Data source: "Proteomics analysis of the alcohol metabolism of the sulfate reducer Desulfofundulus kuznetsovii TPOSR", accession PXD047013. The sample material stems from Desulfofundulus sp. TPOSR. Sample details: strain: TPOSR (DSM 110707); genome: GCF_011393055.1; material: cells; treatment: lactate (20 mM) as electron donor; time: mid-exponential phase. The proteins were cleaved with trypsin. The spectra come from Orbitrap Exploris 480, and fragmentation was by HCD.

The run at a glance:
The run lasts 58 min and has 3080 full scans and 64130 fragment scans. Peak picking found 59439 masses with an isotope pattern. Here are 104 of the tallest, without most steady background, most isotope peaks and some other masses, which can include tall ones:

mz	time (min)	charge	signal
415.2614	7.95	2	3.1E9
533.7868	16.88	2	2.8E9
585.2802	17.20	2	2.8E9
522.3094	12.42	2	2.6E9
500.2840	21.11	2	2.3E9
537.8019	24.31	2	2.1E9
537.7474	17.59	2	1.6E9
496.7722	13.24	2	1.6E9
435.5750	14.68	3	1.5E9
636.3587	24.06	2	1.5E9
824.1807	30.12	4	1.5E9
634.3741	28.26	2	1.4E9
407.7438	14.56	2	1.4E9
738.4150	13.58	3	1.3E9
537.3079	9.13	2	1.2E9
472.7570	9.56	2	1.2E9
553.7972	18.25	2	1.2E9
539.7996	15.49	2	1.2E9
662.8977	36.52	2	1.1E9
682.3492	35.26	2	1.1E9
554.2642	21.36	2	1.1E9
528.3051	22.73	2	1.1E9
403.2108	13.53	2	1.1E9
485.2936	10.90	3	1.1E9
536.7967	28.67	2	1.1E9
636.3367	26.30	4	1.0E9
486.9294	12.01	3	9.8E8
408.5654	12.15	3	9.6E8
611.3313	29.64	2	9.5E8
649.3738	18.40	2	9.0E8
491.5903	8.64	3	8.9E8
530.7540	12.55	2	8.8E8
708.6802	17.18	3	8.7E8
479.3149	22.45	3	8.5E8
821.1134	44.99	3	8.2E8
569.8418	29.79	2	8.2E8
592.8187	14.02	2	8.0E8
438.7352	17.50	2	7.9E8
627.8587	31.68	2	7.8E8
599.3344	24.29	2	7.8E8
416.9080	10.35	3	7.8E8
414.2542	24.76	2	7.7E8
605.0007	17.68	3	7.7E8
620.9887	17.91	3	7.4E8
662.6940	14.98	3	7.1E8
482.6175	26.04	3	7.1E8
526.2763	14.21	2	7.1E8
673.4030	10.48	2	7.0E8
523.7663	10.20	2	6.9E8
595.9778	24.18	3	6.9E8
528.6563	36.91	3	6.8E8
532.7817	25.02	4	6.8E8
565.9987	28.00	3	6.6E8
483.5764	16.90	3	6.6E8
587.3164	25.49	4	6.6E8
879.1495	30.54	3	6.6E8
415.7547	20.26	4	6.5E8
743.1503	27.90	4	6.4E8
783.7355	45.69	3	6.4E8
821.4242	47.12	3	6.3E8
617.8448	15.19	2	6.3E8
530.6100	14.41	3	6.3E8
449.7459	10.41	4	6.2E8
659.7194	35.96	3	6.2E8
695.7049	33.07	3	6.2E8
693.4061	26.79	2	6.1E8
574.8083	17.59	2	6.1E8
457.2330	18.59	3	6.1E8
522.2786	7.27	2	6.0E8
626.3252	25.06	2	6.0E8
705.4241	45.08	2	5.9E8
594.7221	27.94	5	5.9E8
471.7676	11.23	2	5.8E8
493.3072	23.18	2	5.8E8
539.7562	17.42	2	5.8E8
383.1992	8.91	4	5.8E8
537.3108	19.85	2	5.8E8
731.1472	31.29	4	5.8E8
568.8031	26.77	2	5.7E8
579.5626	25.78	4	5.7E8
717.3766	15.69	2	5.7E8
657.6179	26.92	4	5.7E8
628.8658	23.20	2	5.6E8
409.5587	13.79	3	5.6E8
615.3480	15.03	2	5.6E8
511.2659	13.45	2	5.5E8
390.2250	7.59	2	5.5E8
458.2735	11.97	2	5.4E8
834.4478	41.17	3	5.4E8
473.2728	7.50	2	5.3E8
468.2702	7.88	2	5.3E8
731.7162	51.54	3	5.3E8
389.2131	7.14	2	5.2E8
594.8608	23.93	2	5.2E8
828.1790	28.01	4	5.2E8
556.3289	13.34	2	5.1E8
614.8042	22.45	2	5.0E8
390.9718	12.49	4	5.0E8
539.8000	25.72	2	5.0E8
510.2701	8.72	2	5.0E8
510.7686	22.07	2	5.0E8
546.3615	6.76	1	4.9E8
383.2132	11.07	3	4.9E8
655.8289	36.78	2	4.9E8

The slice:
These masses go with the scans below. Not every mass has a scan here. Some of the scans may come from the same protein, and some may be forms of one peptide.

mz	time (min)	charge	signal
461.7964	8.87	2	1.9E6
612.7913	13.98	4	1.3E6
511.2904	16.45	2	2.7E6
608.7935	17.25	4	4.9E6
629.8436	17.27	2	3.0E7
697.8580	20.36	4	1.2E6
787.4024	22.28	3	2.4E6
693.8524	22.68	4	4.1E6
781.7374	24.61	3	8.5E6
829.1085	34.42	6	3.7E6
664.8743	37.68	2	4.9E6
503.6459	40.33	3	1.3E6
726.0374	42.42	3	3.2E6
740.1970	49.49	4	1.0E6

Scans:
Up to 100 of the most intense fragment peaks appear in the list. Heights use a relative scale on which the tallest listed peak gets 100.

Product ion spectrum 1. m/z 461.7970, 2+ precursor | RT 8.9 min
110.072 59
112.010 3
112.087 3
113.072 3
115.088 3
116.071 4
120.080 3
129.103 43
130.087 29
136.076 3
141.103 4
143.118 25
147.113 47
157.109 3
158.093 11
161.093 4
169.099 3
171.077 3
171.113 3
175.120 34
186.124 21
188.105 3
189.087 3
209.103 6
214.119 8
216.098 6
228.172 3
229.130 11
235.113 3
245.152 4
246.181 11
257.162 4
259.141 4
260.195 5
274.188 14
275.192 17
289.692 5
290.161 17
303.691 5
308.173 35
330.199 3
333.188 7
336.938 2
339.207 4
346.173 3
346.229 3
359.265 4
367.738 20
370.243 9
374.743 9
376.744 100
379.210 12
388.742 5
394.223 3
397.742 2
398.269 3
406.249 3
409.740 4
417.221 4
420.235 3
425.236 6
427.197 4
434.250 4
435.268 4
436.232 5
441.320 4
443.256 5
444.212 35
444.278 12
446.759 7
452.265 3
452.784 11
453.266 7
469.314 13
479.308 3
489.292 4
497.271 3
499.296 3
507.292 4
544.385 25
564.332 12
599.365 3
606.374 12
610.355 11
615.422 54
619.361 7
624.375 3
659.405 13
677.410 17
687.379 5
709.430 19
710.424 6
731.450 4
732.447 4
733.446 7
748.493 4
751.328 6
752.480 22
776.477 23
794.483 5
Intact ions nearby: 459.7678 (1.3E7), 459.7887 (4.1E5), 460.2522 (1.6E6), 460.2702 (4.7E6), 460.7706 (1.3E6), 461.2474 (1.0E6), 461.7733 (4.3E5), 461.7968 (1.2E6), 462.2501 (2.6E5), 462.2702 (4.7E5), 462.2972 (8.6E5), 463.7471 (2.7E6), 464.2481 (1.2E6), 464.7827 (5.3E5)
Ranked matches:
- GLHAGKLVK - 0.99
Protein: Alanine--tRNA ligase (alaS, A0A1M6ID53, Desulfofundulus thermosubterraneus)
Explained peaks:
- 110.072: imm. H
- 129.103: y(1)-H2O
- 130.087: y(1)-NH3
- 143.118: a(2)
- 147.113: y(1)
- 171.113: b(2)
- 186.124: GK internal
- 209.103: HA internal
- 228.172: y(2)-H2O
- 246.181: y(2)
- 257.162: AGK internal
- 290.161: b(3)-H2O
- 308.173: b(3)
- 330.199: b(7)-H2O^2
- 339.207: b(7)^2
- 359.265: y(3)
- 370.243: AGKL internal
- 376.744: y(7)^2
- 379.210: b(4)
- 388.742: b(8)^2
- 394.223: HAGK internal
- 436.232: b(5)
- 452.784: prec-H2O^2
- 544.385: y(5)
- 564.332: b(6)
- 615.422: y(6)
- 659.405: b(7)-H2O
- 677.410: b(7)
- 752.480: y(7)
- 776.477: b(8)

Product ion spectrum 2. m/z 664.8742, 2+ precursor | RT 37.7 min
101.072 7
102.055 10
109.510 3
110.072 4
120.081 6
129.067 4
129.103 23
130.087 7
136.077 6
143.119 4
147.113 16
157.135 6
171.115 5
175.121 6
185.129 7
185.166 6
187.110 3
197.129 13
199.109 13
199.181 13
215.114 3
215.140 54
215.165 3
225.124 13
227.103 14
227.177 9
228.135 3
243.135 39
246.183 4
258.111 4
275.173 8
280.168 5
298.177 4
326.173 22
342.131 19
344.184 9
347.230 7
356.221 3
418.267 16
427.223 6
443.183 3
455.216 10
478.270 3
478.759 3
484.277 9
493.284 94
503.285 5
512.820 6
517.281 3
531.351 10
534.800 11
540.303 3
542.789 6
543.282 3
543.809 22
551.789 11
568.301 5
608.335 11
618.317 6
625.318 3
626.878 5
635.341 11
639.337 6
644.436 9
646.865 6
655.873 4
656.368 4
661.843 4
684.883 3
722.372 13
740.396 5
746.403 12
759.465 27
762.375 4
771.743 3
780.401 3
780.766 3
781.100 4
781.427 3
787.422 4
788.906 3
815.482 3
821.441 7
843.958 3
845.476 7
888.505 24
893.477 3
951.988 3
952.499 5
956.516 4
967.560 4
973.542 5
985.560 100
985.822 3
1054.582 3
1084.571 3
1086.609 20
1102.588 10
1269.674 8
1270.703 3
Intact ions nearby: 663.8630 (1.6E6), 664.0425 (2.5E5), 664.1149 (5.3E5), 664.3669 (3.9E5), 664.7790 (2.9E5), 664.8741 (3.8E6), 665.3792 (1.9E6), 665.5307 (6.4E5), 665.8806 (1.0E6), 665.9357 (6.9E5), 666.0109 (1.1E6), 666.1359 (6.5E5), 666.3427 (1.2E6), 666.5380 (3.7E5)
Ranked matches:
- LLEQVKDLDGAK - 0.99
Protein: Alanine--tRNA ligase (alaS, A0A1M6ID53, Desulfofundulus thermosubterraneus)
Explained peaks:
- 101.072: imm. Q
- 102.055: imm. E
- 129.103: y(1)-H2O
- 130.087: y(1)-NH3
- 147.113: y(1)
- 199.181: a(2)
- 227.177: b(2)
- 275.173: y(3)
- 356.221: b(3)
- 478.270: y(9)-H2O^2
- 478.759: y(9)-NH3^2
- 484.277: b(4)
- 503.285: y(5)
- 542.789: y(10)-H2O^2
- 543.282: y(10)-NH3^2
- 551.789: y(10)^2
- 608.335: y(11)^2
- 618.317: y(6)
- 655.873: prec-H2O^2
- 656.368: prec-NH3^2
- 746.403: y(7)
- 845.476: y(8)
- 956.516: y(9)-NH3
- 973.542: y(9)
- 1054.582: b(9)
- 1084.571: y(10)-H2O
- 1102.588: y(10)

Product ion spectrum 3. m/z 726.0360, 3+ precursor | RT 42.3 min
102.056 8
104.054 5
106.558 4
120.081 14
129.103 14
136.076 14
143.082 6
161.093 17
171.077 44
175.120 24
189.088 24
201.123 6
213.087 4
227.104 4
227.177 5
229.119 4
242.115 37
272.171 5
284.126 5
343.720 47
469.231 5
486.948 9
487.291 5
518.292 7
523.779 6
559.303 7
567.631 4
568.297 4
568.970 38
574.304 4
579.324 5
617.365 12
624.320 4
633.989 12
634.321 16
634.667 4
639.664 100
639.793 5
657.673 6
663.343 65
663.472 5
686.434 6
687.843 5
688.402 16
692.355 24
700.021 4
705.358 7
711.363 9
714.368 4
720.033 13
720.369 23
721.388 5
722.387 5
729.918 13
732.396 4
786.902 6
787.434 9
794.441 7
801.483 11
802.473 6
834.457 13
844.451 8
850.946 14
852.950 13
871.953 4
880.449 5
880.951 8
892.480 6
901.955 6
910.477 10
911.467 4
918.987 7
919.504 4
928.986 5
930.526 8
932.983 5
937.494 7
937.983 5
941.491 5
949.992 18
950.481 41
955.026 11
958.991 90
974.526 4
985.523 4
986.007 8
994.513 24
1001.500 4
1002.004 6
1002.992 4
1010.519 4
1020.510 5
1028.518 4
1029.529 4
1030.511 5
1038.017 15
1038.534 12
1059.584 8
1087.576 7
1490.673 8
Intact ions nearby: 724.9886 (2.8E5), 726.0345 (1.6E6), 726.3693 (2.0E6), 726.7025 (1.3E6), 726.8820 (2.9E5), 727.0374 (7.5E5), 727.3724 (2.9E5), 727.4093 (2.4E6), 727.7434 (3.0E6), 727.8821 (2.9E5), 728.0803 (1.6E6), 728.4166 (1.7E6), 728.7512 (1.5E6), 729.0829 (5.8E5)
Ranked matches:
- TSAPDMDSLRAMVDLLRER - 0.99
Protein: Alanine--tRNA ligase (alaS, A0A1M6ID53, Desulfofundulus thermosubterraneus)
Explained peaks:
- 102.056: imm. E
- 104.054: imm. M
- 161.093: a(2)
- 171.077: b(2)-H2O
- 175.120: y(1)
- 189.088: b(2)
- 201.123: SL internal
- 213.087: PD internal
- 227.177: LL internal
- 229.119: DL internal
- 242.115: b(3)-H2O
- 284.126: APD internal
- 343.720: y(5)^2
- 639.664: y(16)^3
- 663.343: y(17)^3
- 686.434: y(5)
- 692.355: y(18)^3
- 720.033: prec-H2O^3
- 720.369: prec-NH3^3
- 729.918: y(12)^2
- 787.434: y(13)^2
- 852.950: y(14)^2
- 901.955: y(15)-NH3^2
- 910.477: y(15)^2
- 949.992: y(16)-H2O^2
- 950.481: y(16)-NH3^2
- 958.991: y(16)^2
- 986.007: y(17)-NH3^2
- 994.513: y(17)^2
- 1001.500: b(18)^2
- 1002.004: b(18)^2 isotope
- 1038.017: y(18)^2
- 1490.673: b(14)

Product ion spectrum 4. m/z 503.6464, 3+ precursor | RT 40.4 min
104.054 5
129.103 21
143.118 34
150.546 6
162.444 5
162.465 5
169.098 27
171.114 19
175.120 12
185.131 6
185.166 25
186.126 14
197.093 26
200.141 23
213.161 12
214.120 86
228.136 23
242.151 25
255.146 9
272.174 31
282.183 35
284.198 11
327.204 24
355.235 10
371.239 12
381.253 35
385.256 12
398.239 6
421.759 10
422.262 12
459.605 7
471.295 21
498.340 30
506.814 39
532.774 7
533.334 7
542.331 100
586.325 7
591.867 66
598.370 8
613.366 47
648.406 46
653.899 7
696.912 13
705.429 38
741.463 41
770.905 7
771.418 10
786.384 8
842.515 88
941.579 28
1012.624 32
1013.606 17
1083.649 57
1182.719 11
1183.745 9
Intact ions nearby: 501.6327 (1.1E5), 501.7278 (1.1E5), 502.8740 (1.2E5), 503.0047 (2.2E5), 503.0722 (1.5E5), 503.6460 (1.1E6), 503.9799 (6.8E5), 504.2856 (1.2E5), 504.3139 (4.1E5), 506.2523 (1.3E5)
Ranked matches:
- VNLVAAVTKDLLPR - 0.99
Protein: Alanine--tRNA ligase (alaS, A0A1M6ID53, Desulfofundulus thermosubterraneus)
Explained peaks:
- 143.118: VA-CO internal
- 171.114: VA internal
- 175.120: y(1)
- 185.166: LV-CO internal
- 186.126: a(2)
- 197.093: b(2)-NH3
- 200.141: NL-CO internal
- 213.161: LV internal
- 214.120: b(2)
- 228.136: NL internal
- 242.151: VAA internal
- 255.146: y(2)-NH3
- 272.174: y(2)
- 284.198: LVA internal
- 327.204: b(3)
- 355.235: LVAA internal
- 371.239: y(6)^2
- 385.256: y(3)
- 398.239: NLVA internal
- 421.759: y(7)^2
- 471.295: y(8)^2
- 498.340: y(4)
- 506.814: y(9)^2
- 533.334: y(10)-H2O^2
- 542.331: y(10)^2
- 591.867: y(11)^2
- 613.366: y(5)
- 648.406: y(12)^2
- 696.912: y(13)-NH3^2
- 705.429: y(13)^2
- 741.463: y(6)
- 842.515: y(7)
- 941.579: y(8)
- 1012.624: y(9)
- 1083.649: y(10)
- 1182.719: y(11)

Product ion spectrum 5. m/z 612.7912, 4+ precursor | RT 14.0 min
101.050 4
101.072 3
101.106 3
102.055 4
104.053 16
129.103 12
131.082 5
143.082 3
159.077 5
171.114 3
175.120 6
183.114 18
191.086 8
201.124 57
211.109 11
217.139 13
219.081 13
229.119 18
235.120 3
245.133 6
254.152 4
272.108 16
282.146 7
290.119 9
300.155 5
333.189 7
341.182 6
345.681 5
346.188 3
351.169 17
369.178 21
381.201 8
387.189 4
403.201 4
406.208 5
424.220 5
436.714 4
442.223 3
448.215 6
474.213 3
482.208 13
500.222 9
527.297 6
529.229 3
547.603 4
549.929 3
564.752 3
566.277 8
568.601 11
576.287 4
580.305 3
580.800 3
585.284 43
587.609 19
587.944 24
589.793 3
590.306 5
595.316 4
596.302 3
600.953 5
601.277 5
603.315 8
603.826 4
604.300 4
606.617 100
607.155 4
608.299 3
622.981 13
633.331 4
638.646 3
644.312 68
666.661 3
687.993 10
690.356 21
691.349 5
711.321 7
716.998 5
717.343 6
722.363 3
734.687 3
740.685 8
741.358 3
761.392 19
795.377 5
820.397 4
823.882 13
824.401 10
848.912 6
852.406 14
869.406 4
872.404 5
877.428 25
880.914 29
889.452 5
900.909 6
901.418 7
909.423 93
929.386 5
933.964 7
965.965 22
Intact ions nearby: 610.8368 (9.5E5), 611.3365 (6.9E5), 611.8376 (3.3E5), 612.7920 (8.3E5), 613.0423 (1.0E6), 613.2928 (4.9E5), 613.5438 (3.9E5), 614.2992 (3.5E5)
Ranked matches:
- EVASMLGGGGGGRPDM[+15.9949]AQAGGKDASR - 0.99
Protein: Alanine--tRNA ligase (alaS, A0A1M6ID53, Desulfofundulus thermosubterraneus)
Explained peaks:
- 101.072: imm. Q
- 102.055: a(1)
- 104.053: imm. M
- 131.082: AS-CO internal
- 159.077: AS internal
- 171.114: VA internal
- 175.120: y(1)
- 191.086: SM-CO internal
- 201.124: a(2)
- 211.109: b(2)-H2O
- 217.139: ML-CO internal
- 219.081: SM internal
- 229.119: b(2)
- 245.133: ML internal
- 272.108: ASM-H2O internal
- 282.146: b(3)-H2O
- 290.119: ASM internal
- 300.155: b(3)
- 333.189: y(3)
- 345.681: y(7)^2
- 369.178: b(4)-H2O
- 381.201: y(8)^2
- 387.189: b(4)
- 403.201: ASML internal
- 436.714: y(9)-NH3^2
- 448.215: y(4)
- 500.222: b(5)-H2O
- 568.601: y(18)^3
- 587.609: y(19)^3
- 587.944: y(19)^3 isotope
- 606.617: y(20)^3
- 633.331: y(6)
- 644.312: y(21)^3
- 687.993: y(22)^3
- 690.356: y(7)
- 716.998: y(23)^3
- 740.685: y(24)^3
- 761.392: y(8)
- 795.377: y(16)^2
- 820.397: y(18)-CH4SO^2
- 823.882: y(17)^2
- 848.912: y(19)-CH4SO^2
- 852.406: y(18)^2
- 872.404: y(19)-NH3^2
- 877.428: y(20)-CH4SO^2
- 880.914: y(19)^2
- 889.452: y(9)
- 900.909: y(20)-NH3^2
- 901.418: y(20)-NH3^2 isotope
- 909.423: y(20)^2
- 933.964: y(21)-CH4SO^2
- 965.965: y(21)^2

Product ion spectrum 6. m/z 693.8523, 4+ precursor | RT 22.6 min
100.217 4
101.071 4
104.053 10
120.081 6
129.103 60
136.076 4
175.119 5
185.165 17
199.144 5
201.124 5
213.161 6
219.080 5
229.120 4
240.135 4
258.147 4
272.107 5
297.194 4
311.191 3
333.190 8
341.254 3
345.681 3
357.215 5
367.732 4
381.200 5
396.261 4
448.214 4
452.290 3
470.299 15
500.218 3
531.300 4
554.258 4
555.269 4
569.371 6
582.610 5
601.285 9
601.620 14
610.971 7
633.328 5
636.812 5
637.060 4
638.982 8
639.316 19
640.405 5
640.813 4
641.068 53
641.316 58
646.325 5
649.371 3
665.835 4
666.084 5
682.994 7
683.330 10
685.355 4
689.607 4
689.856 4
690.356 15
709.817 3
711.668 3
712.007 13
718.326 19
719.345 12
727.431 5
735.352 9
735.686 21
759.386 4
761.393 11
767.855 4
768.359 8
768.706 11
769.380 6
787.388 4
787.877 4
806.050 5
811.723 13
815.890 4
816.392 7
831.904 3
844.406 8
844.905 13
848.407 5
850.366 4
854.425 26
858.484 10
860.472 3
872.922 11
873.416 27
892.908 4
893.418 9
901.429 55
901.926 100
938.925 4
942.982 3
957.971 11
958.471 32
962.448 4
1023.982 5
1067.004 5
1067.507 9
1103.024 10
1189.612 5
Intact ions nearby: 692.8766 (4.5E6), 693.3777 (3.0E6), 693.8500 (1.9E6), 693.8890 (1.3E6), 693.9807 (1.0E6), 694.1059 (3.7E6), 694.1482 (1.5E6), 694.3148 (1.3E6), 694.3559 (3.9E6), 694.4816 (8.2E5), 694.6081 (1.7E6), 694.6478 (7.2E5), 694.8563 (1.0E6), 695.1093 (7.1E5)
Against scan 5, the neutral mass is about 324.24 Da heavier. The peaks in common include scan 5's y(1), y(3), y(4), y(6), y(7), y(7)^2, y(8) and y(8)^2.
Ranked matches:
- LVKEVASMLGGGGGGRPDMAQAGGKDASR - 0.99
Protein: Alanine--tRNA ligase (alaS, A0A1M6ID53, Desulfofundulus thermosubterraneus)
Explained peaks:
- 101.071: imm. Q
- 104.053: imm. M
- 175.119: y(1)
- 185.165: a(2)
- 213.161: b(2)
- 240.135: VAS-H2O internal
- 258.147: VAS internal
- 333.190: y(3)
- 341.254: b(3)
- 345.681: y(7)^2
- 357.215: VKE internal
- 381.200: y(8)^2
- 448.214: y(4)
- 452.290: b(4)-H2O
- 470.299: b(4)
- 569.371: b(5)
- 601.285: y(20)^3
- 601.620: y(20)^3 isotope
- 633.328: y(6)
- 638.982: y(21)^3
- 640.405: b(6)
- 640.813: y(27)^4
- 689.607: prec-NH3^4
- 689.856: prec-NH3^4 isotope
- 690.356: y(7)
- 711.668: y(23)^3
- 727.431: b(7)
- 735.352: y(24)^3
- 735.686: y(24)^3 isotope
- 761.393: y(8)
- 768.359: y(25)^3
- 787.388: y(16)^2
- 815.890: y(17)^2
- 844.406: y(18)^2
- 844.905: y(18)^2 isotope
- 858.484: b(8)
- 872.922: y(19)^2
- 892.908: y(20)-NH3^2
- 901.429: y(20)^2
- 901.926: y(20)^2 isotope
- 957.971: y(21)^2
- 1067.004: y(23)^2
- 1067.507: y(23)^2 isotope

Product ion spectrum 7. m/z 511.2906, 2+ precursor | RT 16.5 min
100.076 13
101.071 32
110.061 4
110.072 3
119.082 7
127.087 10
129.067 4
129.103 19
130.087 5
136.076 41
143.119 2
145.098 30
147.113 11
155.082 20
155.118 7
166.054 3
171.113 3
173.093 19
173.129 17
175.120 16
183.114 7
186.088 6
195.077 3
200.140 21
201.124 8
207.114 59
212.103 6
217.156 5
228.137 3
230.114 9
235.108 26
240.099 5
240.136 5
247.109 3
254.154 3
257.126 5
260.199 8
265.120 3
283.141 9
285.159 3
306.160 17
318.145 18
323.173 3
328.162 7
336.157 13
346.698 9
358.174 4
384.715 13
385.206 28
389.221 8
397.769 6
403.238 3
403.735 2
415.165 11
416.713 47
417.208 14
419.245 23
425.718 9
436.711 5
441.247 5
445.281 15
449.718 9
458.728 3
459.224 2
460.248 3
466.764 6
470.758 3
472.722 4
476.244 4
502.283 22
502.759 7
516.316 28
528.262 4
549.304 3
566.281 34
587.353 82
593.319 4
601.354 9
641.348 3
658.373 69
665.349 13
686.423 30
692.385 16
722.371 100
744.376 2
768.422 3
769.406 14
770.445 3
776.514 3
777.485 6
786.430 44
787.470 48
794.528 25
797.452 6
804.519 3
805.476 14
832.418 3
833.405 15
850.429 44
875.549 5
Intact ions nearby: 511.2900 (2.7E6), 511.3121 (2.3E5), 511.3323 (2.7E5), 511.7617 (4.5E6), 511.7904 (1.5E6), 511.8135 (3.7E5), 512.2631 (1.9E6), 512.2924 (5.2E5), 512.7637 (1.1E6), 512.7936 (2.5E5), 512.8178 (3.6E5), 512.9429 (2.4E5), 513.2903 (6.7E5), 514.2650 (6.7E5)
Ranked matches:
- AYTVAAGQLK - 0.99
Protein: Alanine--tRNA ligase (alaS, A0A1M6ID53, Desulfofundulus thermosubterraneus)
Explained peaks:
- 101.071: imm. Q
- 129.103: y(1)-H2O
- 130.087: y(1)-NH3
- 136.076: imm. Y
- 147.113: y(1)
- 207.114: a(2)
- 235.108: b(2)
- 257.126: AGQ internal
- 260.199: y(2)
- 318.145: b(3)-H2O
- 328.162: AAGQ internal
- 336.157: b(3)
- 445.281: y(4)
- 466.764: y(9)-H2O^2
- 502.283: prec-H2O^2
- 516.316: y(5)
- 587.353: y(6)
- 686.423: y(7)
- 744.376: b(8)-H2O
- 770.445: y(8)-NH3
- 787.470: y(8)

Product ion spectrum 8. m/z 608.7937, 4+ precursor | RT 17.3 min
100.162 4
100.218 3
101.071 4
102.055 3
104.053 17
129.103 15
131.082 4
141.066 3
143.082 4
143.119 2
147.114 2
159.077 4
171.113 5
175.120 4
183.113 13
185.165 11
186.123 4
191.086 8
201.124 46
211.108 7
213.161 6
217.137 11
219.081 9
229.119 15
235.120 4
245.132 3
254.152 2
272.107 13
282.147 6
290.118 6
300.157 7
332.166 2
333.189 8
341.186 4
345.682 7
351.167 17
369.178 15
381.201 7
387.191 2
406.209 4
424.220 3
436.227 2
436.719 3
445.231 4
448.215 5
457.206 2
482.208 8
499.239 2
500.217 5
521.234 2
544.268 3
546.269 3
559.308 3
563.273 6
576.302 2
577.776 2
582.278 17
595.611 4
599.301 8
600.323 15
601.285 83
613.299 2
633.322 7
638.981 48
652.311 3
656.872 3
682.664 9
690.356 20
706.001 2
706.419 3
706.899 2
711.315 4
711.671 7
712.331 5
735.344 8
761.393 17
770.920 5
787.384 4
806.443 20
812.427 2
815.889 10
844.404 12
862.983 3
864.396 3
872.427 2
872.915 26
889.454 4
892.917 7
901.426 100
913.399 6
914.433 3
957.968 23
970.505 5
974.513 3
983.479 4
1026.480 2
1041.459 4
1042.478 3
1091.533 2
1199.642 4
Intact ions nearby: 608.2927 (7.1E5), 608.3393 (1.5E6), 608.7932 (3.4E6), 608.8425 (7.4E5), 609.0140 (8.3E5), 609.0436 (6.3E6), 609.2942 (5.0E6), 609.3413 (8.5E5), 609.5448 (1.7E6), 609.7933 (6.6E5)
Compared with scan 5, this peptide measures about 15.99 Da lighter. Shared peaks include that scan's y(1), y(3), y(4), y(7), y(7)^2, y(8), y(8)^2 and y(9). Shifted by that mass, divided by the ion's charge: scan 5's y(16)^2 to 787.384, y(17)^2 to 815.889, y(18)^2 to 844.404, y(18)^3 to 563.273, y(19)^2 to 872.915.
Ranked matches:
- EVASMLGGGGGGRPDMAQAGGKDASR - 0.99
Protein: Alanine--tRNA ligase (alaS, A0A1M6ID53, Desulfofundulus thermosubterraneus)
Explained peaks:
- 101.071: imm. Q
- 102.055: a(1)
- 104.053: imm. M
- 131.082: AS-CO internal
- 141.066: AS-H2O internal
- 143.119: VA-CO internal
- 159.077: AS internal
- 171.113: VA internal
- 175.120: y(1)
- 186.123: GK internal
- 191.086: SM-CO internal
- 201.124: a(2)
- 211.108: b(2)-H2O
- 217.137: ML-CO internal
- 219.081: SM internal
- 229.119: b(2)
- 245.132: ML internal
- 272.107: ASM-H2O internal
- 282.147: b(3)-H2O
- 290.118: ASM internal
- 300.157: b(3)
- 332.166: SML internal
- 333.189: y(3)
- 345.682: y(7)^2
- 369.178: b(4)-H2O
- 381.201: y(8)^2
- 387.191: b(4)
- 436.227: y(9)-H2O^2
- 436.719: y(9)-NH3^2
- 445.231: y(9)^2
- 448.215: y(4)
- 500.217: b(5)-H2O
- 544.268: y(17)^3
- 546.269: y(11)^2
- 563.273: y(18)^3
- 582.278: y(19)^3
- 601.285: y(20)^3
- 613.299: b(6)-H2O
- 638.981: y(21)^3
- 652.311: y(13)^2
- 682.664: y(22)^3
- 690.356: y(7)
- 711.671: y(23)^3
- 735.344: y(24)^3
- 761.393: y(8)
- 787.384: y(16)^2
- 815.889: y(17)^2
- 844.404: y(18)^2
- 864.396: y(19)-NH3^2
- 872.427: y(9)-NH3
- 872.915: y(19)^2
- 889.454: y(9)
- 892.917: y(20)-NH3^2
- 901.426: y(20)^2
- 957.968: y(21)^2
- 1091.533: y(11)

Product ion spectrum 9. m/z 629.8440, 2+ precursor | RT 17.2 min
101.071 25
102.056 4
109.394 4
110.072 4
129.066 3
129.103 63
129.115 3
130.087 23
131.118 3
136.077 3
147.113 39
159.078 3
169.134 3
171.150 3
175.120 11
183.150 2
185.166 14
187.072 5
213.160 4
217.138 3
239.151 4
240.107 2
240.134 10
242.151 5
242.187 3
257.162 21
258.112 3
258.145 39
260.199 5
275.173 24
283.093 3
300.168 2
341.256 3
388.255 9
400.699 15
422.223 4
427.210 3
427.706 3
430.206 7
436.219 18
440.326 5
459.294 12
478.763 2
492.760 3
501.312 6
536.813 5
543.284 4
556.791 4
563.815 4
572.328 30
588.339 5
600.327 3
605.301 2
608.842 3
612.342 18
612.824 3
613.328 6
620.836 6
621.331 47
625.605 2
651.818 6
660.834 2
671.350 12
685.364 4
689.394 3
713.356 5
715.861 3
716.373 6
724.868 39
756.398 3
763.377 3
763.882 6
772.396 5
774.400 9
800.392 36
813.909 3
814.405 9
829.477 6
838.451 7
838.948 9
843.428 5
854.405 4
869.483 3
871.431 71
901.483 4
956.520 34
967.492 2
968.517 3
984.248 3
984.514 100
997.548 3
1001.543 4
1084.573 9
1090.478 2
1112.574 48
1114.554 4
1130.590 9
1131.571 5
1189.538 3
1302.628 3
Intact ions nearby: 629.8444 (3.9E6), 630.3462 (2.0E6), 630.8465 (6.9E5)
Ranked matches:
- DASRLQEALQK - 0.99
Protein: Alanine--tRNA ligase (alaS, A0A1M6ID53, Desulfofundulus thermosubterraneus)
Explained peaks:
- 101.071: imm. Q
- 102.056: imm. E
- 129.103: y(1)-H2O
- 129.115: imm. R
- 130.087: y(1)-NH3
- 147.113: y(1)
- 159.078: a(2)
- 187.072: b(2)
- 242.151: LQ internal
- 257.162: y(2)-H2O
- 258.112: QE internal
- 258.145: y(2)-NH3
- 275.173: y(2)
- 388.255: y(3)
- 400.699: b(7)^2
- 427.210: b(8)-H2O^2
- 427.706: b(8)-NH3^2
- 430.206: b(4)
- 436.219: b(8)^2
- 459.294: y(4)
- 492.760: b(9)^2
- 536.813: y(9)^2
- 556.791: b(10)^2
- 563.815: y(10)-NH3^2
- 572.328: y(10)^2
- 588.339: y(5)
- 620.836: prec-H2O^2
- 621.331: prec-NH3^2
- 671.350: b(6)
- 772.396: a(7)
- 800.392: b(7)
- 829.477: y(7)
- 854.405: b(8)-NH3
- 871.431: b(8)
- 956.520: a(9)
- 967.492: b(9)-NH3
- 984.514: b(9)
- 1084.573: a(10)
- 1112.574: b(10)

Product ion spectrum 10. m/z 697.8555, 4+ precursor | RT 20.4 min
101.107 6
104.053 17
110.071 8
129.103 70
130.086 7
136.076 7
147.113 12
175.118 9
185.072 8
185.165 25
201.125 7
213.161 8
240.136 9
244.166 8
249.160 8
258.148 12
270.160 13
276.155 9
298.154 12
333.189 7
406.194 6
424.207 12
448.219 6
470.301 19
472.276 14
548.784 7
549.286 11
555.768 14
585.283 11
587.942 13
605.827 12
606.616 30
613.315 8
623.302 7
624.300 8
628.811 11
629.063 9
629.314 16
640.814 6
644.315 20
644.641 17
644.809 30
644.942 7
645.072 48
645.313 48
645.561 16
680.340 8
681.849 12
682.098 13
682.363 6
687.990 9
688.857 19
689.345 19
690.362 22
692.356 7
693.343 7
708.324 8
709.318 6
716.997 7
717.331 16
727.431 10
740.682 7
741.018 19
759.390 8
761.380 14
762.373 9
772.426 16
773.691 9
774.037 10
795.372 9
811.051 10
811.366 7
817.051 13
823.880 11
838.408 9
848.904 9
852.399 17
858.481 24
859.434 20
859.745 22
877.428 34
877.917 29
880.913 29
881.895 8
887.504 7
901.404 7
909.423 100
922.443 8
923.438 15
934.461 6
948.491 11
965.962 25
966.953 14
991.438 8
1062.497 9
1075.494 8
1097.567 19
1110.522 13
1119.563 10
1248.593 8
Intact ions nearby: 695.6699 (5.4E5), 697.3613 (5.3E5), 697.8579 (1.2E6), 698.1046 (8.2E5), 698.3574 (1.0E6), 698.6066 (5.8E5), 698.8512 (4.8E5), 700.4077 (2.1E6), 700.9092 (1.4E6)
Relative to scan 6, the neutral mass is about 16.01 Da heavier. Recurring here: that scan's b(4), b(7), b(8), y(1), y(3), y(4), y(7) and y(8). Moved by the same mass, divided by the ion's charge: that scan's y(17)^2 to 823.880, y(18)^2 to 852.399, y(19)^2 to 880.913, y(20)^2 to 909.423, y(20)^3 to 606.616.
Ranked matches:
- LVKEVASMLGGGGGGRPDM[+15.9949]AQAGGKDASR - 0.99
Protein: Alanine--tRNA ligase (alaS, A0A1M6ID53, Desulfofundulus thermosubterraneus)
Explained peaks:
- 101.107: imm. K
- 104.053: imm. M
- 175.118: y(1)
- 185.165: a(2)
- 213.161: b(2)
- 333.189: y(3)
- 448.219: y(4)
- 470.301: b(4)
- 606.616: y(20)^3
- 644.315: y(21)^3
- 681.849: prec-CH4SO^4
- 682.098: prec-CH4SO^4 isotope
- 687.990: y(22)^3
- 690.362: y(7)
- 693.343: prec-H2O^4
- 716.997: y(23)^3
- 717.331: y(23)^3 isotope
- 727.431: b(7)
- 740.682: y(24)^3
- 761.380: y(8)
- 773.691: y(25)^3
- 795.372: y(16)^2
- 823.880: y(17)^2
- 852.399: y(18)^2
- 858.481: b(8)
- 877.428: y(20)-CH4SO^2
- 880.913: y(19)^2
- 909.423: y(20)^2
- 965.962: y(21)^2
- 1110.522: y(24)^2

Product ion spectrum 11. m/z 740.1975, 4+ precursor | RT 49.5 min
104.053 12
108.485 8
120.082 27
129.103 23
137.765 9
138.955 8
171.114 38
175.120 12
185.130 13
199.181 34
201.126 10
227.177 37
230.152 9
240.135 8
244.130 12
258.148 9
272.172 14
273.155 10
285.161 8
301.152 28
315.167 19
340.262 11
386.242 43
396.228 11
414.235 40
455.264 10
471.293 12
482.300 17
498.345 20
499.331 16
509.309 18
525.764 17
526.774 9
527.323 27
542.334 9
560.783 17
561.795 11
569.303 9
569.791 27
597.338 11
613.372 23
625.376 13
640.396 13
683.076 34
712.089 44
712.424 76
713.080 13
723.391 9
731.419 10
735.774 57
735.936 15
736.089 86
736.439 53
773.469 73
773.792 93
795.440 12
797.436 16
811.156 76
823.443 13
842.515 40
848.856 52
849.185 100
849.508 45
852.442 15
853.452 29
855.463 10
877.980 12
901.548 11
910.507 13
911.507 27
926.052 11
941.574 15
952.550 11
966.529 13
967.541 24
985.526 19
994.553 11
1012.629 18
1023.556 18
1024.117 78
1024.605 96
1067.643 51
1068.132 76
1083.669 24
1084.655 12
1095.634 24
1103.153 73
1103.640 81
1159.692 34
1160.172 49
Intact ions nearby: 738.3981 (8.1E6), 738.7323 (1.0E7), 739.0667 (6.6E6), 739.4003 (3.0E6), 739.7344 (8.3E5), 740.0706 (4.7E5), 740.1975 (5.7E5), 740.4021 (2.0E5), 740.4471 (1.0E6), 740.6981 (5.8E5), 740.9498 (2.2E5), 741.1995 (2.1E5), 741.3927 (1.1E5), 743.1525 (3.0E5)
Compared with scan 4, the neutral mass is about 1448.84 Da heavier. The peaks in common include scan 4's y(4), y(5), y(7), y(8), y(8)^2, y(9), y(10) and y(10)^2.
Ranked matches:
- LGSGVILLASPVGERVNLVAAVTKDLLPR - 0.99
Protein: Alanine--tRNA ligase (alaS, A0A1M6ID53, Desulfofundulus thermosubterraneus)
Explained peaks:
- 171.114: b(2)
- 175.120: y(1)
- 230.152: a(3)
- 240.135: b(3)-H2O
- 244.130: SGV internal
- 258.148: b(3)
- 272.172: y(2)
- 301.152: GSGV internal
- 315.167: b(4)
- 340.262: ILL internal
- 386.242: a(5)
- 396.228: b(5)-H2O
- 414.235: b(5)
- 471.293: y(8)^2
- 498.345: y(4)
- 499.331: a(6)
- 509.309: b(6)-H2O
- 527.323: b(6)
- 542.334: y(10)^2
- 613.372: y(5)
- 640.396: b(7)
- 683.076: y(19)^3
- 712.089: y(20)^3
- 712.424: y(20)^3 isotope
- 735.774: y(21)^3
- 735.936: prec-NH3^4
- 773.469: y(22)^3
- 811.156: y(23)^3
- 842.515: y(7)
- 848.856: y(24)^3
- 849.185: y(24)^3 isotope
- 926.052: y(17)^2
- 941.574: y(8)
- 1012.629: y(9)
- 1024.117: y(19)^2
- 1067.643: y(20)^2
- 1083.669: y(10)
- 1103.153: y(21)^2
- 1159.692: y(22)^2

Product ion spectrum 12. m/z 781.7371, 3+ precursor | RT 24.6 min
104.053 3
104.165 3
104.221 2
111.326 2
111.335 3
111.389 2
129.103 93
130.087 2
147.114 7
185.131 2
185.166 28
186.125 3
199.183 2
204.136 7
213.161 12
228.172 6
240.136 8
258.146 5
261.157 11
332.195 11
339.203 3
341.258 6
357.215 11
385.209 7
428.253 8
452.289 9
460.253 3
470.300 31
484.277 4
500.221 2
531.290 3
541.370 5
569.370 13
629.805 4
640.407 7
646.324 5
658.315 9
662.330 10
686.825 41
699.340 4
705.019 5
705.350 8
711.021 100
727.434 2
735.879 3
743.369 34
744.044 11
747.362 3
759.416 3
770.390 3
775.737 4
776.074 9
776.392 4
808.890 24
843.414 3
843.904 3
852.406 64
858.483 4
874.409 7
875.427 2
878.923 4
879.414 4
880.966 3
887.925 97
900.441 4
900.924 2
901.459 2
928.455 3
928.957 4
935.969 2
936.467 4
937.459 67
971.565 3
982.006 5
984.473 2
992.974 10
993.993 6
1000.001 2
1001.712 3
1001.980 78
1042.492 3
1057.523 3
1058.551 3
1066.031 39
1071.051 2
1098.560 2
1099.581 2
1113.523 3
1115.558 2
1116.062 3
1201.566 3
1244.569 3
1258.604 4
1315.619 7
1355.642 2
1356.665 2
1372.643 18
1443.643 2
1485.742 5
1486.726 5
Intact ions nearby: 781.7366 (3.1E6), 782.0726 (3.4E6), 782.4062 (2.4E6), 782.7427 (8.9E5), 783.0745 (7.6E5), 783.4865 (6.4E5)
Relative to scan 6, this peptide measures about 429.19 Da lighter. Shared peaks include that scan's b(2), b(3), b(4), b(5), b(6), b(7) and b(8). Moved by the same mass, divided by the ion's charge: scan 6's y(6) to 204.136 (y(2) here), y(7) to 261.157 (y(3) here), y(8) to 332.195 (y(4) here), y(18)^2 to 629.805 (y(14)^2 here), y(19)^2 to 658.315 (y(15)^2 here).
Ranked matches:
- LVKEVASMLGGGGGGRPDMAQAGGK - 0.99
Protein: Alanine--tRNA ligase (alaS, A0A1M6ID53, Desulfofundulus thermosubterraneus)
Explained peaks:
- 104.053: imm. M
- 129.103: y(1)-H2O
- 130.087: y(1)-NH3
- 147.114: y(1)
- 185.166: a(2)
- 186.125: y(2)-H2O
- 204.136: y(2)
- 213.161: b(2)
- 228.172: VK internal
- 240.136: KE-H2O internal
- 258.146: KE internal
- 261.157: y(3)
- 332.195: y(4)
- 339.203: VKE-H2O internal
- 341.258: b(3)
- 357.215: VKE internal
- 428.253: KEVA internal
- 452.289: b(4)-H2O
- 460.253: y(5)
- 470.300: b(4)
- 531.290: y(6)
- 541.370: a(5)
- 569.370: b(5)
- 629.805: y(14)^2
- 640.407: b(6)
- 658.315: y(15)^2
- 662.330: y(7)
- 686.825: y(16)^2
- 711.021: y(23)^3
- 727.434: b(7)
- 743.369: y(17)^2
- 744.044: y(24)^3
- 775.737: prec-H2O^3
- 776.074: prec-H2O^3 isotope
- 808.890: y(18)^2
- 852.406: y(19)^2
- 858.483: b(8)
- 874.409: y(9)
- 878.923: y(20)-H2O^2
- 879.414: y(20)-NH3^2
- 887.925: y(20)^2
- 928.455: y(21)-H2O^2
- 928.957: y(21)-H2O^2 isotope
- 937.459: y(21)^2
- 971.565: b(9)
- 992.974: y(22)-H2O^2
- 1001.980: y(22)^2
- 1057.523: y(23)-NH3^2
- 1066.031: y(23)^2
- 1115.558: y(24)^2
- 1116.062: y(24)^2 isotope
- 1258.604: y(14)
- 1315.619: y(15)
- 1372.643: y(16)
- 1485.742: y(17)

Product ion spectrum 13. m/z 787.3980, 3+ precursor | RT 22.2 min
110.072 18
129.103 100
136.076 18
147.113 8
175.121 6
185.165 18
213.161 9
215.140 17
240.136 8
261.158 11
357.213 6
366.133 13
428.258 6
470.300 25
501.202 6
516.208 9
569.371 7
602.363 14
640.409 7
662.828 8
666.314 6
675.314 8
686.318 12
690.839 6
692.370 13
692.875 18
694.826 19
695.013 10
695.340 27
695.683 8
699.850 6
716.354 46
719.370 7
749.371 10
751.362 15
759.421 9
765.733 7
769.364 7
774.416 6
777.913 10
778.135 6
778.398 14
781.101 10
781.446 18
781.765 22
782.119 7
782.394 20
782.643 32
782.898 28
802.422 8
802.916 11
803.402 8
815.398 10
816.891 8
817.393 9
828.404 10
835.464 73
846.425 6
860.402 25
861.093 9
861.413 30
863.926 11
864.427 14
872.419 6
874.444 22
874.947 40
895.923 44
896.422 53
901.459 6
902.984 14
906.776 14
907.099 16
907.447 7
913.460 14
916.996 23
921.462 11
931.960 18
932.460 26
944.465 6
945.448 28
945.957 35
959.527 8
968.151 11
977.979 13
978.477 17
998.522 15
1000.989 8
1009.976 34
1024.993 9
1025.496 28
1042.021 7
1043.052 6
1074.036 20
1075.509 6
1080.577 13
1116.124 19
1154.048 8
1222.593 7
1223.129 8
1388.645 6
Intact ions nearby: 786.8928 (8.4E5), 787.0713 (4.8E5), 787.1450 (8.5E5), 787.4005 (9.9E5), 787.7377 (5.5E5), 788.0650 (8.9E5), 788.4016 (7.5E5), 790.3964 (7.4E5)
Ranked matches:
- LVKEVASMLGGGGGGRPDM[+15.9949]AQAGGK with an M+1 precursor - 0.85
Protein: Alanine--tRNA ligase (alaS, A0A1M6ID53, Desulfofundulus thermosubterraneus)
Explained peaks:
- 129.103: y(1)-H2O
- 147.113: y(1)
- 185.165: a(2)
- 213.161: b(2)
- 261.158: y(3)
- 470.300: b(4)
- 569.371: b(5)
- 640.409: b(6)
- 662.828: y(16)-CH4SO^2
- 666.314: y(15)^2
- 686.318: y(16)-NH3^2
- 694.826: y(16)^2
- 716.354: y(23)^3
- 719.370: y(17)-CH4SO^2
- 751.362: y(17)^2
- 816.891: y(18)^2
- 817.393: y(18)^2 isotope
- 828.404: y(19)-CH4SO^2
- 860.402: y(19)^2
- 863.926: y(20)-CH4SO^2
- 864.427: y(20)-CH4SO^2 isotope
- 895.923: y(20)^2
- 896.422: y(20)^2 isotope
- 913.460: y(21)-CH4SO^2
- 945.448: y(21)^2
- 945.957: y(21)^2 isotope
- 977.979: y(22)-CH4SO^2
- 978.477: y(22)-CH4SO^2 isotope
- 1000.989: y(22)-H2O^2
- 1009.976: y(22)^2
- 1074.036: y(23)^2
- 1388.645: y(16)

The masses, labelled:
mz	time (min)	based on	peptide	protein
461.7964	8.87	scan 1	GLHAGKLVK	alaS
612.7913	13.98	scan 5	EVASMLGGGGGGRPDM[+15.9949]AQAGGKDASR	alaS
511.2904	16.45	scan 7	AYTVAAGQLK	alaS
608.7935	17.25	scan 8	EVASMLGGGGGGRPDMAQAGGKDASR	alaS
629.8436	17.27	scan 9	DASRLQEALQK	alaS
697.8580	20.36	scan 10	LVKEVASMLGGGGGGRPDM[+15.9949]AQAGGKDASR	alaS
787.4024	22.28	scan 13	LVKEVASMLGGGGGGRPDM[+15.9949]AQAGGK with an M+1 precursor	alaS
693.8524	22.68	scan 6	LVKEVASMLGGGGGGRPDMAQAGGKDASR	alaS
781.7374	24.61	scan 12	LVKEVASMLGGGGGGRPDMAQAGGK	alaS
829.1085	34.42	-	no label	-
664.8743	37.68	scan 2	LLEQVKDLDGAK	alaS
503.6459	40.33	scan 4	VNLVAAVTKDLLPR	alaS
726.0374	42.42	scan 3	TSAPDMDSLRAMVDLLRER	alaS
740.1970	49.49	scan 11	LGSGVILLASPVGERVNLVAAVTKDLLPR	alaS

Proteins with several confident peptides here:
- Scans 1, 2, 3, 4, 5, 6, 7, 8, 9, 10, 11, 12 and 13: 10 peptides of Alanine--tRNA ligase (alaS, A0A1M6ID53, Desulfofundulus thermosubterraneus). These scans cover residues 761-772 and 778-877 of its 878 residues.